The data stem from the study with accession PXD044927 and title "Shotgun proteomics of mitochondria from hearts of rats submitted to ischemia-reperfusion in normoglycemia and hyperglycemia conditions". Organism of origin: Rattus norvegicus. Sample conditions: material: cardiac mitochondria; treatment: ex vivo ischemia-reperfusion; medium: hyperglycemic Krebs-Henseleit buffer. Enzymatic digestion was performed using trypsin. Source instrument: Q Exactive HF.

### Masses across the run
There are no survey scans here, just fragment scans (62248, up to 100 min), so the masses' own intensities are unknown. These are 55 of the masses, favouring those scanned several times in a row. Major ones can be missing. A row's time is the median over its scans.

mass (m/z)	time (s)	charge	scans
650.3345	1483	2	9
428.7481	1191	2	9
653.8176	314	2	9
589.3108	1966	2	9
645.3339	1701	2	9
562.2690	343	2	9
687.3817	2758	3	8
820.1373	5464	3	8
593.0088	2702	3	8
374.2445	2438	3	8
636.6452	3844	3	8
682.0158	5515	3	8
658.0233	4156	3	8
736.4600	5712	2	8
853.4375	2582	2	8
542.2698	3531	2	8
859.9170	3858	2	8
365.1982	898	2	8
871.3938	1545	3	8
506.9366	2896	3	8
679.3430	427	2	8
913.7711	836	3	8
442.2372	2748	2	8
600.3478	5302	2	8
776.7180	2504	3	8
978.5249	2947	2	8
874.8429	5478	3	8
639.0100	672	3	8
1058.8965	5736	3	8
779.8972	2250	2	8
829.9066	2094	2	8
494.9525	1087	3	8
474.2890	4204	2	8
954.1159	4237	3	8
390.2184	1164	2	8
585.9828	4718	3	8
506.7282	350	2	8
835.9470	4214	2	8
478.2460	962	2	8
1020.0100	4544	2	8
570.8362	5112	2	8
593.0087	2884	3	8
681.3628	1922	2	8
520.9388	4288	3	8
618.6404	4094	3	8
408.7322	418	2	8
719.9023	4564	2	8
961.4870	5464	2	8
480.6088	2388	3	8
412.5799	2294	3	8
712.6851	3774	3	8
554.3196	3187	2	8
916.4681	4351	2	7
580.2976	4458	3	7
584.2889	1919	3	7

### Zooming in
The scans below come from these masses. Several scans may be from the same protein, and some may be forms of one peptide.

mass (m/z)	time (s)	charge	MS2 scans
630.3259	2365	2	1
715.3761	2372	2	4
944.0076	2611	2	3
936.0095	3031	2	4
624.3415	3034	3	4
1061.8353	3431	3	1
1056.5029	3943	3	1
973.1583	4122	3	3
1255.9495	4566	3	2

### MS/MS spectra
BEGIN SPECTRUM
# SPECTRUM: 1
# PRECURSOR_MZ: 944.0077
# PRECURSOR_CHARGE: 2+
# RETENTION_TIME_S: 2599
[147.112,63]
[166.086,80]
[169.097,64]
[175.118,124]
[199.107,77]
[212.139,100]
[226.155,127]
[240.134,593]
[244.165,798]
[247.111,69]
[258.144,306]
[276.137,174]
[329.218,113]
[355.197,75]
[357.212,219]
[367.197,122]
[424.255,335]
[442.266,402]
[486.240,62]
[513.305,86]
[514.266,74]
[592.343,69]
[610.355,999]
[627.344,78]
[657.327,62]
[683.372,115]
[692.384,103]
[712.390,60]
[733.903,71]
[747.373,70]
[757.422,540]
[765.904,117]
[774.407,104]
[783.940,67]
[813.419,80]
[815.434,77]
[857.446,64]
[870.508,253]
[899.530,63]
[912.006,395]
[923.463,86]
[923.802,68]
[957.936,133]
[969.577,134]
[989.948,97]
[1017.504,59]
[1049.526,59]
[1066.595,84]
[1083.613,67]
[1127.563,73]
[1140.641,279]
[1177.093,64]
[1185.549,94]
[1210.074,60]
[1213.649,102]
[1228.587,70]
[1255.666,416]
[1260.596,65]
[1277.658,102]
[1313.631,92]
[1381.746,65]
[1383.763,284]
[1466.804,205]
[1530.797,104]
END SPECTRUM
Interpreted peaks:
ion	m/z
y1 +K	147.112
y2 +P	244.165
y4 +PT	442.266
y5 +A	513.305
y6 +P	610.355
y7 +F	757.422
y8 +I	870.508
y9 +V	969.577
y10 +N	1083.613
y11 +G	1140.641
y12 +D	1255.666
y13 +K	1383.763
y13++	692.384
y14 +M(+15.99)	1530.797
y14++	765.904
y15++ +V	815.434
b3 +GTV	258.144
b4 +V	357.212
b7 +M(+15.99)KD	747.373
b10 +GNV	1017.504
b12 +IF	1277.658
y2-H2O	226.155
y4-H2O	424.255
y6-H2O	592.343
y10-NH3	1066.595
y14-CH4SO	1466.804
y14-CH4SO++	733.903
b3-H2O	240.134
b5-H2O	486.240
b7-CH4SO	683.372
b12-CH4SO	1213.649
b14-CH4SO	1381.746
b16-H2O++	813.419
a4	329.218
precursor-CH4SO++	912.006
internal PA	169.097
internal PT	199.107
internal VM(+15.99)	247.111
internal M(+15.99)K	276.137
internal PAPT	367.197
Putative peptide: GTVVM(+15.99)KDGNVIFPAPTPK, 99%
From: proton-translocating NAD(P)(+) transhydrogenase (Nnt, A0A8I6A0P0)

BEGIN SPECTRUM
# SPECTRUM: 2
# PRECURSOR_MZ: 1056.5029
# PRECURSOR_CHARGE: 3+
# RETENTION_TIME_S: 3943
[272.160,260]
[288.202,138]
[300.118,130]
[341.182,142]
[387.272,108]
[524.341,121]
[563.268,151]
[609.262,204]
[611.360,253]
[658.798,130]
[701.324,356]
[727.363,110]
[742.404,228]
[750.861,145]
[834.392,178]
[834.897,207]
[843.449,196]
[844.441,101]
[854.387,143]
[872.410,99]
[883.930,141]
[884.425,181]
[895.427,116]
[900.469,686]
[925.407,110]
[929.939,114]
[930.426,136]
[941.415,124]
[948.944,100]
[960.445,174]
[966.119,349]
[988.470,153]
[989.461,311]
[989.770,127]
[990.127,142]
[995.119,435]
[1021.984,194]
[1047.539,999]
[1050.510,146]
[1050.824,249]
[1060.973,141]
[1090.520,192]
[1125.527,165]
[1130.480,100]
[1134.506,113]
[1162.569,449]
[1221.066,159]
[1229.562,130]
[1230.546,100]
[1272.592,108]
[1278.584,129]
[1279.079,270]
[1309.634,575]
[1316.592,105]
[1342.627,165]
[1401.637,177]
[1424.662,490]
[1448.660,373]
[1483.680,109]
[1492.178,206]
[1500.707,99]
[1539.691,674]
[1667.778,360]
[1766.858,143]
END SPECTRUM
Interpreted peaks:
ion	m/z
y2 +IR	288.202
y3 +V	387.272
y5 +SH	611.360
y6 +M	742.404
y7 +T	843.449
y8 +G	900.469
y9 +F	1047.539
y10 +D	1162.569
y11 +F	1309.634
y12 +D	1424.662
y13 +D	1539.691
y14 +K	1667.778
y14++	834.392
y15 +V	1766.858
y15++	883.930
y17++ +FE	1021.984
y18++ +H	1090.520
y20++ +NF	1221.066
y21++ +D	1278.584
y22++ +K	1342.627
y24++ +PD	1448.660
y24+++	966.119
y25++ +S	1492.178
y25+++	995.119
b3 +AIS	272.160
b7	727.363
b9 +NF	988.470
b10 +H	1125.527
b10++	563.268
b11 +F	1272.592
b12 +E	1401.637
b12++	701.324
b13 +V	1500.707
b13++	750.861
b15++ +KD	872.410
b16++ +D	929.939
b18++ +FD	1060.973
b19++ +F	1134.506
b22++ +GTM	1279.079
b13-NH3	1483.680
precursor-H2O+++	1050.510
precursor-NH3+++	1050.824
internal SPD	300.118
internal PDK	341.182
y14++ iso1	834.897
y15++ iso1	884.425
Putative peptide: AISPDKDNFHFEVKDDFDFGTMSHVIR, 99%
From: proton-translocating NAD(P)(+) transhydrogenase (Nnt, A0A8I6A0P0)

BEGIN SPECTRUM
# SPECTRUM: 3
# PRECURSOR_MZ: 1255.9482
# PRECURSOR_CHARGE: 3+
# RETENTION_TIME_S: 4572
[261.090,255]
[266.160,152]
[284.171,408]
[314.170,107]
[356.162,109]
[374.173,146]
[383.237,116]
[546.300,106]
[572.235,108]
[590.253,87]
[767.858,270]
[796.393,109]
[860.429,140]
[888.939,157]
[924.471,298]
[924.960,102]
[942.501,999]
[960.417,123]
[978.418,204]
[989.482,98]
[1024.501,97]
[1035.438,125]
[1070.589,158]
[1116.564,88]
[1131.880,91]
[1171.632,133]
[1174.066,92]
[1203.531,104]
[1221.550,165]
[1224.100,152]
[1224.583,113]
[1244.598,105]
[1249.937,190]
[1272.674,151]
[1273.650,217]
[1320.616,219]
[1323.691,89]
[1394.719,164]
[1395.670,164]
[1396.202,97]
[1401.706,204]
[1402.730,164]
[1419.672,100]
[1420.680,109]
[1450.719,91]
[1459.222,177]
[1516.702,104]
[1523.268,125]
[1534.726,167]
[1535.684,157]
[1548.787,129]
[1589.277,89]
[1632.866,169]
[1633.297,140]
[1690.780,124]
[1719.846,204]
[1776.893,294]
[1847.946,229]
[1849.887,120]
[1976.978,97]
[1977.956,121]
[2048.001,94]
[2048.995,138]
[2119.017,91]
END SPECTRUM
Interpreted peaks:
ion	m/z
y2 +HK	284.171
y3 +V	383.237
y4 +Y	546.300
y8	942.501
y9 +K	1070.589
y10 +T	1171.632
y11 +T	1272.674
y12 +E	1401.706
y13 +F	1548.787
y15 +GN	1719.846
y15++	860.429
y16 +G	1776.893
y16++	888.939
y17 +A	1847.946
y17++	924.471
y18 +E	1976.978
y19 +A	2048.001
y19++	1024.501
y20 +A	2119.017
y21++ +L	1116.564
y22++ +D	1174.066
y27++	1394.719
y28++ +E	1459.222
y29++ +K	1523.268
b2 +EM	261.090
b3 +I	374.173
b5 +ES	590.253
b8 +MKE	978.418
b9 +G	1035.438
b11 +SV	1221.550
b12 +V	1320.616
b13 +V	1419.672
b14 +D	1534.726
b14++	767.858
y2-H2O	266.160
y28-NH3++	1450.719
b3-H2O	356.162
b5-H2O	572.235
b8-H2O	960.417
b11-H2O	1203.531
b14-H2O	1516.702
precursor-H2O+++	1249.937
internal VVD	314.170
b13 iso1	1420.680
y19 iso1	2048.995
Putative peptide: EMIESMKEGSVVVDLAAEAGGNFETTKPGELYVHK, 99%
From: proton-translocating NAD(P)(+) transhydrogenase (Nnt, A0A8I6A0P0)

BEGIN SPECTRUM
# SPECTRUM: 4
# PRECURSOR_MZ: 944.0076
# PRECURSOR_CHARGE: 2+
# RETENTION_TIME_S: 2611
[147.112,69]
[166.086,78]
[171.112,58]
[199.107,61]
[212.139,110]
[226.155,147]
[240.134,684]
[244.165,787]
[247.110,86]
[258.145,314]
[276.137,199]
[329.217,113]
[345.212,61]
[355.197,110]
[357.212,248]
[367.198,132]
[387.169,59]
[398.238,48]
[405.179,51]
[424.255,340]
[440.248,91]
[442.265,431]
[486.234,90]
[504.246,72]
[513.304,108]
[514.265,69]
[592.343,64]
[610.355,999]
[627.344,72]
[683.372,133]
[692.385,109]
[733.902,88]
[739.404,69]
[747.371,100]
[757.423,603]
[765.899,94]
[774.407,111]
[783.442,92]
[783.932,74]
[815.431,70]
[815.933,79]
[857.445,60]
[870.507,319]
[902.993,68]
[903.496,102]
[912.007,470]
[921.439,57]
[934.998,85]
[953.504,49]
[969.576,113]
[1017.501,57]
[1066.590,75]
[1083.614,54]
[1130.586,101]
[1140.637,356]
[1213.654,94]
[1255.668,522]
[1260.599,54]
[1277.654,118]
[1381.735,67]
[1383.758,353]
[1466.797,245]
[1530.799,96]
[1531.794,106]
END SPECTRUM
Same precursor as scan 1 and at about the same time. The peaks in common include that scan's y10, y11, y12, y13, y13++, y14, y14++ and y15++.
Interpreted peaks:
ion	m/z
y1 +K	147.112
y2 +P	244.165
y3 +T	345.212
y4 +P	442.265
y5 +A	513.304
y6 +P	610.355
y7 +F	757.423
y8 +I	870.507
y9 +V	969.576
y10 +N	1083.614
y11 +G	1140.637
y12 +D	1255.668
y13 +K	1383.758
y13++	692.385
y14 +M(+15.99)	1530.799
y14++	765.899
y15++ +V	815.431
b3 +GTV	258.145
b4 +V	357.212
b5 +M(+15.99)	504.246
b7 +KD	747.371
b10 +GNV	1017.501
b11 +I	1130.586
b12 +F	1277.654
y2-H2O	226.155
y4-H2O	424.255
y6-H2O	592.343
y10-NH3	1066.590
y13-H2O++	683.372
y14-CH4SO	1466.797
y14-CH4SO++	733.902
y15-CH4SO++	783.442
b3-H2O	240.134
b5-CH4SO	440.248
b5-H2O	486.234
b10-CH4SO	953.504
b12-CH4SO	1213.654
a4	329.217
precursor-CH4SO++	912.007
precursor-H2O++	934.998
internal PT-CO	171.112
internal PT	199.107
internal VM(+15.99)	247.110
internal M(+15.99)K	276.137
internal PAPT	367.198
y15++ iso1	815.933
y14 iso1	1531.794
Putative peptide: GTVVM(+15.99)KDGNVIFPAPTPK, 99%
From: proton-translocating NAD(P)(+) transhydrogenase (Nnt, A0A8I6A0P0)

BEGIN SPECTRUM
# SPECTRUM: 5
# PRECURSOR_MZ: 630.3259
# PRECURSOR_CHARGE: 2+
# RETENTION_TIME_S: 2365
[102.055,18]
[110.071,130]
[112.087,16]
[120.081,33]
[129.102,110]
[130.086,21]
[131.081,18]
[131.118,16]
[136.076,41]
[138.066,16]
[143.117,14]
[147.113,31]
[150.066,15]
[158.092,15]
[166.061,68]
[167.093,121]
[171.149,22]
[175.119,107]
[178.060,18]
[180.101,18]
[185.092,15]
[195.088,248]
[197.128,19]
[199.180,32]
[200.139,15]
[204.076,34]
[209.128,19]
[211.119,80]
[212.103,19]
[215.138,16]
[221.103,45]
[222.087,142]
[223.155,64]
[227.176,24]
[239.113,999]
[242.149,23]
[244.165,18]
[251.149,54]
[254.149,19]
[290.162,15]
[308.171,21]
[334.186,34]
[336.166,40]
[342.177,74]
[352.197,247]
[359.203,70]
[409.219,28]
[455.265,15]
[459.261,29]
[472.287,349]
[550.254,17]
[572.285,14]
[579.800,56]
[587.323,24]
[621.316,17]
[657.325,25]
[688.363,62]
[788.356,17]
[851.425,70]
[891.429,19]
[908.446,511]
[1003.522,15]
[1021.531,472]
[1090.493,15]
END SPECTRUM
Interpreted peaks:
ion	m/z
y1 +R	175.119
y3 +PS	359.203
y4 +L	472.287
y6 +TD	688.363
y7 +Y	851.425
y8 +G	908.446
y9 +I	1021.531
y10++ +H	579.800
b2 +TH	239.113
b3 +I	352.197
b4 +G	409.219
b5 +Y	572.285
b7 +TD	788.356
y1-NH3	158.092
y3-NH3	342.177
y4-NH3	455.265
y9-H2O	1003.522
b2-H2O	221.103
b3-H2O	334.186
a2	211.119
precursor-H2O++	621.316
internal PS	185.092
internal HI-CO	223.155
internal HI	251.149
internal HIG	308.171
Imm-H	110.071
Imm-R-NH3	112.087
Imm-Y	136.076
Putative peptide: THIGYTDLPSR, 99%
From: proton-translocating NAD(P)(+) transhydrogenase (Nnt, A0A8I6A0P0)

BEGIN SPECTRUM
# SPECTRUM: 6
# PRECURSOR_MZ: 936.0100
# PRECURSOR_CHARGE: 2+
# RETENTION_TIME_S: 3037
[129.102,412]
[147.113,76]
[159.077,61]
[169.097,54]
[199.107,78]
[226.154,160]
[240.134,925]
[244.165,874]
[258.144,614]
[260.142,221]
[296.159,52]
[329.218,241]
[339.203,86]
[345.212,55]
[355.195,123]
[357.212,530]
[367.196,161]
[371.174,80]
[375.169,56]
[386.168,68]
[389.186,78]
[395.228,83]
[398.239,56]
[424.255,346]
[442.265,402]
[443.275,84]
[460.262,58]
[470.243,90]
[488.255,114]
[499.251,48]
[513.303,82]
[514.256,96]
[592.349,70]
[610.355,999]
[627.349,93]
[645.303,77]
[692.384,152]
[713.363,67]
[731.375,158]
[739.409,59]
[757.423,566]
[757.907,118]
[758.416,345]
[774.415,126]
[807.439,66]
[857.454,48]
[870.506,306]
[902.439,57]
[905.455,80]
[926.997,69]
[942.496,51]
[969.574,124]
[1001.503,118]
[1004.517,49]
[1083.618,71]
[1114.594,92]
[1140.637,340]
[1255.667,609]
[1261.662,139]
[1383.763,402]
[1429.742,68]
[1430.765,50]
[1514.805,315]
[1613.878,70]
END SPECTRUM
Compared with scan 4, this peptide measures about 16.00 Da lighter. Shared peaks include scan 4's y7, y8, y9, y10, y11, y12, y13 and y13++. Shifted by that mass: that scan's b5 to 488.255, b7 to 731.375, b10 to 1001.503, b11 to 1114.594, b12 to 1261.662.
Interpreted peaks:
ion	m/z
y1 +K	147.113
y2 +P	244.165
y3 +T	345.212
y4 +P	442.265
y5 +A	513.303
y6 +P	610.355
y7 +F	757.423
y8 +I	870.506
y9 +V	969.574
y10 +N	1083.618
y11 +G	1140.637
y12 +D	1255.667
y13 +K	1383.763
y13++	692.384
y14 +M	1514.805
y14++	757.907
y15 +V	1613.878
y15++	807.439
b2 +GT	159.077
b3 +V	258.144
b4 +V	357.212
b5 +M	488.255
b7 +KD	731.375
b9 +GN	902.439
b10 +V	1001.503
b11 +I	1114.594
b12 +F	1261.662
b14 +PA	1429.742
y1-H2O	129.102
y2-H2O	226.154
y4-H2O	424.255
y6-H2O	592.349
y7-H2O	739.409
b3-H2O	240.134
b4-H2O	339.203
b5-H2O	470.243
b7-H2O	713.363
a4	329.218
precursor-H2O++	926.997
internal PA	169.097
internal PT	199.107
internal MK	260.142
internal PTP	296.159
internal PAPT	367.196
internal MKD	375.169
internal DGNV	386.168
Putative peptide: GTVVMKDGNVIFPAPTPK, 99%
From: proton-translocating NAD(P)(+) transhydrogenase (Nnt, A0A8I6A0P0)

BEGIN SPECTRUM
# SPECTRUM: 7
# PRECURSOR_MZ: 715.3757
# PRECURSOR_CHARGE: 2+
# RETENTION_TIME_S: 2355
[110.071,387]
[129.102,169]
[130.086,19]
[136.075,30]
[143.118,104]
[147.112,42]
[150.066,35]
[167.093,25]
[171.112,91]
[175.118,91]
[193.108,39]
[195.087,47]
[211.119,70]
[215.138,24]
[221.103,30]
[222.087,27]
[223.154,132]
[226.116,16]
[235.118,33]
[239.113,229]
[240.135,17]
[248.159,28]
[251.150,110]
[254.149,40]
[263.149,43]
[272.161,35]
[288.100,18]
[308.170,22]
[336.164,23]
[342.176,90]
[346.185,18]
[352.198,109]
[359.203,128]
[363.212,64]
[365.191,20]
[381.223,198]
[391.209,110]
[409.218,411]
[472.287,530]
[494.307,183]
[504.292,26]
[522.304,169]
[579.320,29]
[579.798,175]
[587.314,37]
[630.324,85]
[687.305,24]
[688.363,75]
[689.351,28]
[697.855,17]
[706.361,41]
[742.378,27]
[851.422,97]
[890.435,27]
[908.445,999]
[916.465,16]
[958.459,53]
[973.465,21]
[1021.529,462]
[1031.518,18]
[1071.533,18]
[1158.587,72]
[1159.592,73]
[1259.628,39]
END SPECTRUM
Relative to scan 5, the neutral mass is about 170.10 Da heavier. The peaks in common include scan 5's y1, y3, y4, y6, y7, y8, y9 and y10++. Shifted by that mass: that scan's b2 to 409.218 (b4 here), b3 to 522.304 (b5 here), b4 to 579.320 (b6 here), b5 to 742.378 (b7 here), b7 to 958.459 (b9 here).
Interpreted peaks:
ion	m/z
y1 +R	175.118
y3 +PS	359.203
y4 +L	472.287
y5 +D	587.314
y6 +T	688.363
y7 +Y	851.422
y8 +G	908.445
y9 +I	1021.529
y10 +H	1158.587
y10++	579.798
y11 +T	1259.628
y11++	630.324
b2 +GI	171.112
b3 +T	272.161
b4 +H	409.218
b5 +I	522.304
b6 +G	579.320
b7 +Y	742.378
b9 +TD	958.459
b10 +L	1071.533
y3-NH3	342.176
y8-H2O	890.435
b3-H2O	254.149
b4-H2O	391.209
b5-H2O	504.292
a2	143.118
a4	381.223
a5	494.307
precursor-H2O++	706.361
internal TH-CO	211.119
internal IT	215.138
internal TH-H2O	221.103
internal HI-CO	223.154
internal TH	239.113
internal HI	251.150
internal HIG	308.170
internal ITH	352.198
Imm-H	110.071
Imm-Y	136.075
y10 iso1	1159.592
Putative peptide: GITHIGYTDLPSR, 99%
From: proton-translocating NAD(P)(+) transhydrogenase (Nnt, A0A8I6A0P0)

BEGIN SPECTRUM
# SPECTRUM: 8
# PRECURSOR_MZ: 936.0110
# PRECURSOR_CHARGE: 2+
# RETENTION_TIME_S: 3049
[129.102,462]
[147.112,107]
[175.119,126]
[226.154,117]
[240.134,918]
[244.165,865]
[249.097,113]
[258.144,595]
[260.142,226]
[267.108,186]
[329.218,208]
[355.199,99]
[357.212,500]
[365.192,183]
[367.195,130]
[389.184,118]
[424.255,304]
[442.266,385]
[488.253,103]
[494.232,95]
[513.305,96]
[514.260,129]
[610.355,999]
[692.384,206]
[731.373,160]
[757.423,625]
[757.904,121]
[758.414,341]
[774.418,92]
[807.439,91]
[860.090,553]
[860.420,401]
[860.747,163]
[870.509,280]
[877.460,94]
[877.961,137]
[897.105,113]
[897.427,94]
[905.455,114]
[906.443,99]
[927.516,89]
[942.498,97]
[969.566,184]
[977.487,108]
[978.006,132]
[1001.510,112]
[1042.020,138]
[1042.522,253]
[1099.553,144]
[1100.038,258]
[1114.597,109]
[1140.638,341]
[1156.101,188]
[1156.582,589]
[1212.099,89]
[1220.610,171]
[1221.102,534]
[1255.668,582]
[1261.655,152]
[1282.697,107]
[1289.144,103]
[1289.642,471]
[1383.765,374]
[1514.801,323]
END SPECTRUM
The same precursor as scan 6 and at about the same time. Shared peaks include that scan's y9, y11, y12, y13, y13++, y14, y14++ and y15++.
Interpreted peaks:
ion	m/z
y1 +K	147.112
y2 +P	244.165
y4 +PT	442.266
y5 +A	513.305
y6 +P	610.355
y7 +F	757.423
y8 +I	870.509
y9 +V	969.566
y11 +GN	1140.638
y12 +D	1255.668
y13 +K	1383.765
y13++	692.384
y14 +M	1514.801
y14++	757.904
y15++ +V	807.439
b3 +GTV	258.144
b4 +V	357.212
b5 +M	488.253
b7 +KD	731.373
b10 +GNV	1001.510
b11 +I	1114.597
b12 +F	1261.655
y1-H2O	129.102
y2-H2O	226.154
y4-H2O	424.255
b3-H2O	240.134
a4	329.218
internal MK	260.142
internal PAPT	367.195
Putative peptide: GTVVMKDGNVIFPAPTPK, 99%
From: proton-translocating NAD(P)(+) transhydrogenase (Nnt, A0A8I6A0P0)

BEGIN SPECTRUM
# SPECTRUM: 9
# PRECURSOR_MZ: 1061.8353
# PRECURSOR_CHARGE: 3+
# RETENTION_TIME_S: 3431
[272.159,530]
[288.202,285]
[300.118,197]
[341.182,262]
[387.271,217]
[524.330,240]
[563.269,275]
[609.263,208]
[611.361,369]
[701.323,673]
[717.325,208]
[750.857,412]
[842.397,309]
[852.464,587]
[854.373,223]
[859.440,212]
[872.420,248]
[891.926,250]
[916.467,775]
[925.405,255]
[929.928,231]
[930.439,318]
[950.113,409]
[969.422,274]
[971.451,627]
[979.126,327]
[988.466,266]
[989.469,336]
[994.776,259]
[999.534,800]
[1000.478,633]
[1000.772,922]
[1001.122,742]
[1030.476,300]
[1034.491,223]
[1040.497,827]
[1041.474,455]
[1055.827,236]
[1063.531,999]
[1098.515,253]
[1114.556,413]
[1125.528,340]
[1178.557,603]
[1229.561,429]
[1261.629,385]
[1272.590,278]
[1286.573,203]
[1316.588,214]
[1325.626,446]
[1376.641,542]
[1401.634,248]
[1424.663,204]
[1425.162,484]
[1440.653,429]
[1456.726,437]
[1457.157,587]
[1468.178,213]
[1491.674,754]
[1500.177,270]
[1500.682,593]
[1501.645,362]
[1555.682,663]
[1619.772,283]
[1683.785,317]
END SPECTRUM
Against scan 2, this peptide measures about 16.00 Da heavier. The peaks in common include scan 2's b12, b12++, b13++, b15++, b16++, y2, y3 and y5. Moved by the same mass: that scan's y7 to 859.440, y8 to 916.467, y9 to 1063.531, y10 to 1178.557, y11 to 1325.626.
Interpreted peaks:
ion	m/z
y2 +IR	288.202
y3 +V	387.271
y4 +H	524.330
y5 +S	611.361
y7 +TM(+15.99)	859.440
y8 +G	916.467
y9 +F	1063.531
y10 +D	1178.557
y11 +F	1325.626
y12 +D	1440.653
y13 +D	1555.682
y14 +K	1683.785
y14++	842.397
y15++ +V	891.926
y18++ +HFE	1098.515
y21++ +DNF	1286.573
y25++	1500.177
b3 +AIS	272.159
b9	988.466
b10 +H	1125.528
b10++	563.269
b11 +F	1272.590
b12 +E	1401.634
b12++	701.323
b13++ +V	750.857
b15++ +KD	872.420
b16++ +D	929.928
y8-CH4SO	852.464
y9-CH4SO	999.534
y10-CH4SO	1114.556
y11-CH4SO	1261.629
y14-CH4SO	1619.772
y25-CH4SO++	1468.178
y25-NH3++	1491.674
b9-NH3	971.451
precursor-CH4SO+++	1040.497
precursor-H2O+++	1055.827
internal SPD	300.118
internal PDK	341.182
y25++ iso1	1500.682
Putative peptide: AISPDKDNFHFEVKDDFDFGTM(+15.99)SHVIR, 99%
From: proton-translocating NAD(P)(+) transhydrogenase (Nnt, A0A8I6A0P0)

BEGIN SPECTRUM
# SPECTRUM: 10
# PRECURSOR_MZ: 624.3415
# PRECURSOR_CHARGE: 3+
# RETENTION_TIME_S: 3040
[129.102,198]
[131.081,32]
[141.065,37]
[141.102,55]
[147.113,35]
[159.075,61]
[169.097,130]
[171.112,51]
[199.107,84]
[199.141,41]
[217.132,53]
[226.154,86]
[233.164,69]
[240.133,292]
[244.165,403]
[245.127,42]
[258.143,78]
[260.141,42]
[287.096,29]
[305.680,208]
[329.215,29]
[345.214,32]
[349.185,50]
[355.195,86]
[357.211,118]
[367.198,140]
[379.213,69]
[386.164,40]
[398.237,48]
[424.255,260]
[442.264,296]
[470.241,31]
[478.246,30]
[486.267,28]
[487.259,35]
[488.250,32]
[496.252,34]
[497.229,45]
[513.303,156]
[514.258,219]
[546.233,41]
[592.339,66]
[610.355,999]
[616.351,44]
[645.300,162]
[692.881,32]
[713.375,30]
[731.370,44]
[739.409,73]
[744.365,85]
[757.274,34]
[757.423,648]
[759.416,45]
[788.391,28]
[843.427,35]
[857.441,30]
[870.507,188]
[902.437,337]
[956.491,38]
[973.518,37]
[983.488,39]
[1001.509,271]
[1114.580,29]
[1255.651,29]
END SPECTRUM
The same neutral mass as scan 6, at another charge and at about the same time. Shared peaks include that scan's y2, y3, y4, y5, y6, y7, y8 and y12.
Interpreted peaks:
ion	m/z
y1 +K	147.113
y2 +P	244.165
y3 +T	345.214
y4 +P	442.264
y5 +A	513.303
y6 +P	610.355
y6++	305.680
y7 +F	757.423
y7++	379.213
y8 +I	870.507
y12	1255.651
b2 +GT	159.075
b3 +V	258.143
b4 +V	357.211
b5 +M	488.250
b6 +K	616.351
b7 +D	731.370
b8 +G	788.391
b9 +N	902.437
b10 +V	1001.509
b11 +I	1114.580
y1-H2O	129.102
y2-H2O	226.154
y4-H2O	424.255
y6-H2O	592.339
y7-H2O	739.409
b2-H2O	141.065
b3-H2O	240.133
b5-H2O	470.241
b7-H2O	713.375
b10-H2O	983.488
a2	131.081
a4	329.215
internal PA-CO	141.102
internal PA	169.097
internal PT-CO	171.112
internal PT	199.107
internal VV	199.141
internal FP-CO	217.132
internal FP	245.127
internal MK	260.141
internal DGN	287.096
internal PAPT	367.198
internal DGNV	386.164
Putative peptide: GTVVMKDGNVIFPAPTPK, 99%
From: proton-translocating NAD(P)(+) transhydrogenase (Nnt, A0A8I6A0P0)

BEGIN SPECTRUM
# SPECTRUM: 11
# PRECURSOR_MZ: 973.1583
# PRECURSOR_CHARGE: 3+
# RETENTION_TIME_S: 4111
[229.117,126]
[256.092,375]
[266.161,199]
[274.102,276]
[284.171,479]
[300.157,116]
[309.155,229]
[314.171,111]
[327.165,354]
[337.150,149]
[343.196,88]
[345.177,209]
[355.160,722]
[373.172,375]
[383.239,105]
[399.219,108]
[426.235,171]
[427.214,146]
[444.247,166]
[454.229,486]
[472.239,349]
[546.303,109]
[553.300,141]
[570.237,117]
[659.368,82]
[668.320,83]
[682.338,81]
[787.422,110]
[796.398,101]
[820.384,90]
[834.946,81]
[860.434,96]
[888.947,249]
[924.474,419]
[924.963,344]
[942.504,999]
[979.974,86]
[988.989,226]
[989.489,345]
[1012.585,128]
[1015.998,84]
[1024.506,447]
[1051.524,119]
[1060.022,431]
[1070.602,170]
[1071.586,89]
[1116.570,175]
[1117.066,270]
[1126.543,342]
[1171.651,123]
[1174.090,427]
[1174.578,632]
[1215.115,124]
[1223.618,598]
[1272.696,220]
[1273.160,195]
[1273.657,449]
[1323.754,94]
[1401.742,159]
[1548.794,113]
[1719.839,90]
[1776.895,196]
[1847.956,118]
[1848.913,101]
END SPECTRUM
Compared with scan 3, this peptide measures about 848.37 Da lighter. The peaks in common include scan 3's y15++, y16, y16++, y17, y17++, y19++, y21++ and y22++. Shifted by that mass: that scan's b11 to 373.172 (b4 here), b12 to 472.239 (b5 here).
Interpreted peaks:
ion	m/z
y2 +HK	284.171
y3 +V	383.239
y4 +Y	546.303
y8	942.504
y9 +K	1070.602
y10 +T	1171.651
y11 +T	1272.696
y12 +E	1401.742
y13 +F	1548.794
y15 +GN	1719.839
y15++	860.434
y16 +G	1776.895
y16++	888.947
y17 +A	1847.956
y17++	924.474
y18++ +E	988.989
y19++ +A	1024.506
y20++ +A	1060.022
y21++ +L	1116.570
y22++ +D	1174.090
y23++ +V	1223.618
y24++ +V	1273.160
b3 +EGS	274.102
b4 +V	373.172
b5 +V	472.239
y2-H2O	266.161
y19-NH3++	1015.998
y20-NH3++	1051.524
y23-NH3++	1215.115
b3-H2O	256.092
b4-H2O	355.160
b5-H2O	454.229
b6-H2O	553.300
b7-H2O	668.320
b20-NH3++	979.974
a4	345.177
a5	444.247
internal DL	229.117
internal DLA	300.157
internal VVD	314.171
internal GSVV	343.196
y18++ iso1	989.489
y21++ iso1	1117.066
y24++ iso1	1273.657
Putative peptide: EGSVVVDLAAEAGGNFETTKPGELYVHK, 99%
From: proton-translocating NAD(P)(+) transhydrogenase (Nnt, A0A8I6A0P0)

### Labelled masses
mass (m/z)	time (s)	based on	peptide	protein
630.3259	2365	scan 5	THIGYTDLPSR	Nnt
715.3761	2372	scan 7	GITHIGYTDLPSR	Nnt
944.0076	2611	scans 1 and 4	GTVVM(+15.99)KDGNVIFPAPTPK	Nnt
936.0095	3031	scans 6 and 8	GTVVMKDGNVIFPAPTPK	Nnt
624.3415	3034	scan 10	GTVVMKDGNVIFPAPTPK	Nnt
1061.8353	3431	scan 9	AISPDKDNFHFEVKDDFDFGTM(+15.99)SHVIR	Nnt
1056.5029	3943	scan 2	AISPDKDNFHFEVKDDFDFGTMSHVIR	Nnt
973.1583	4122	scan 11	EGSVVVDLAAEAGGNFETTKPGELYVHK	Nnt
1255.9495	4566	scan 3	EMIESMKEGSVVVDLAAEAGGNFETTKPGELYVHK	Nnt

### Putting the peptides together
- Scans 1, 2, 3, 4, 5, 6, 7, 8, 9, 10 and 11: 6 peptides of proton-translocating NAD(P)(+) transhydrogenase (Nnt, A0A8I6A0P0). These scans cover residues 387-434 and 453-497 of its 1141 residues.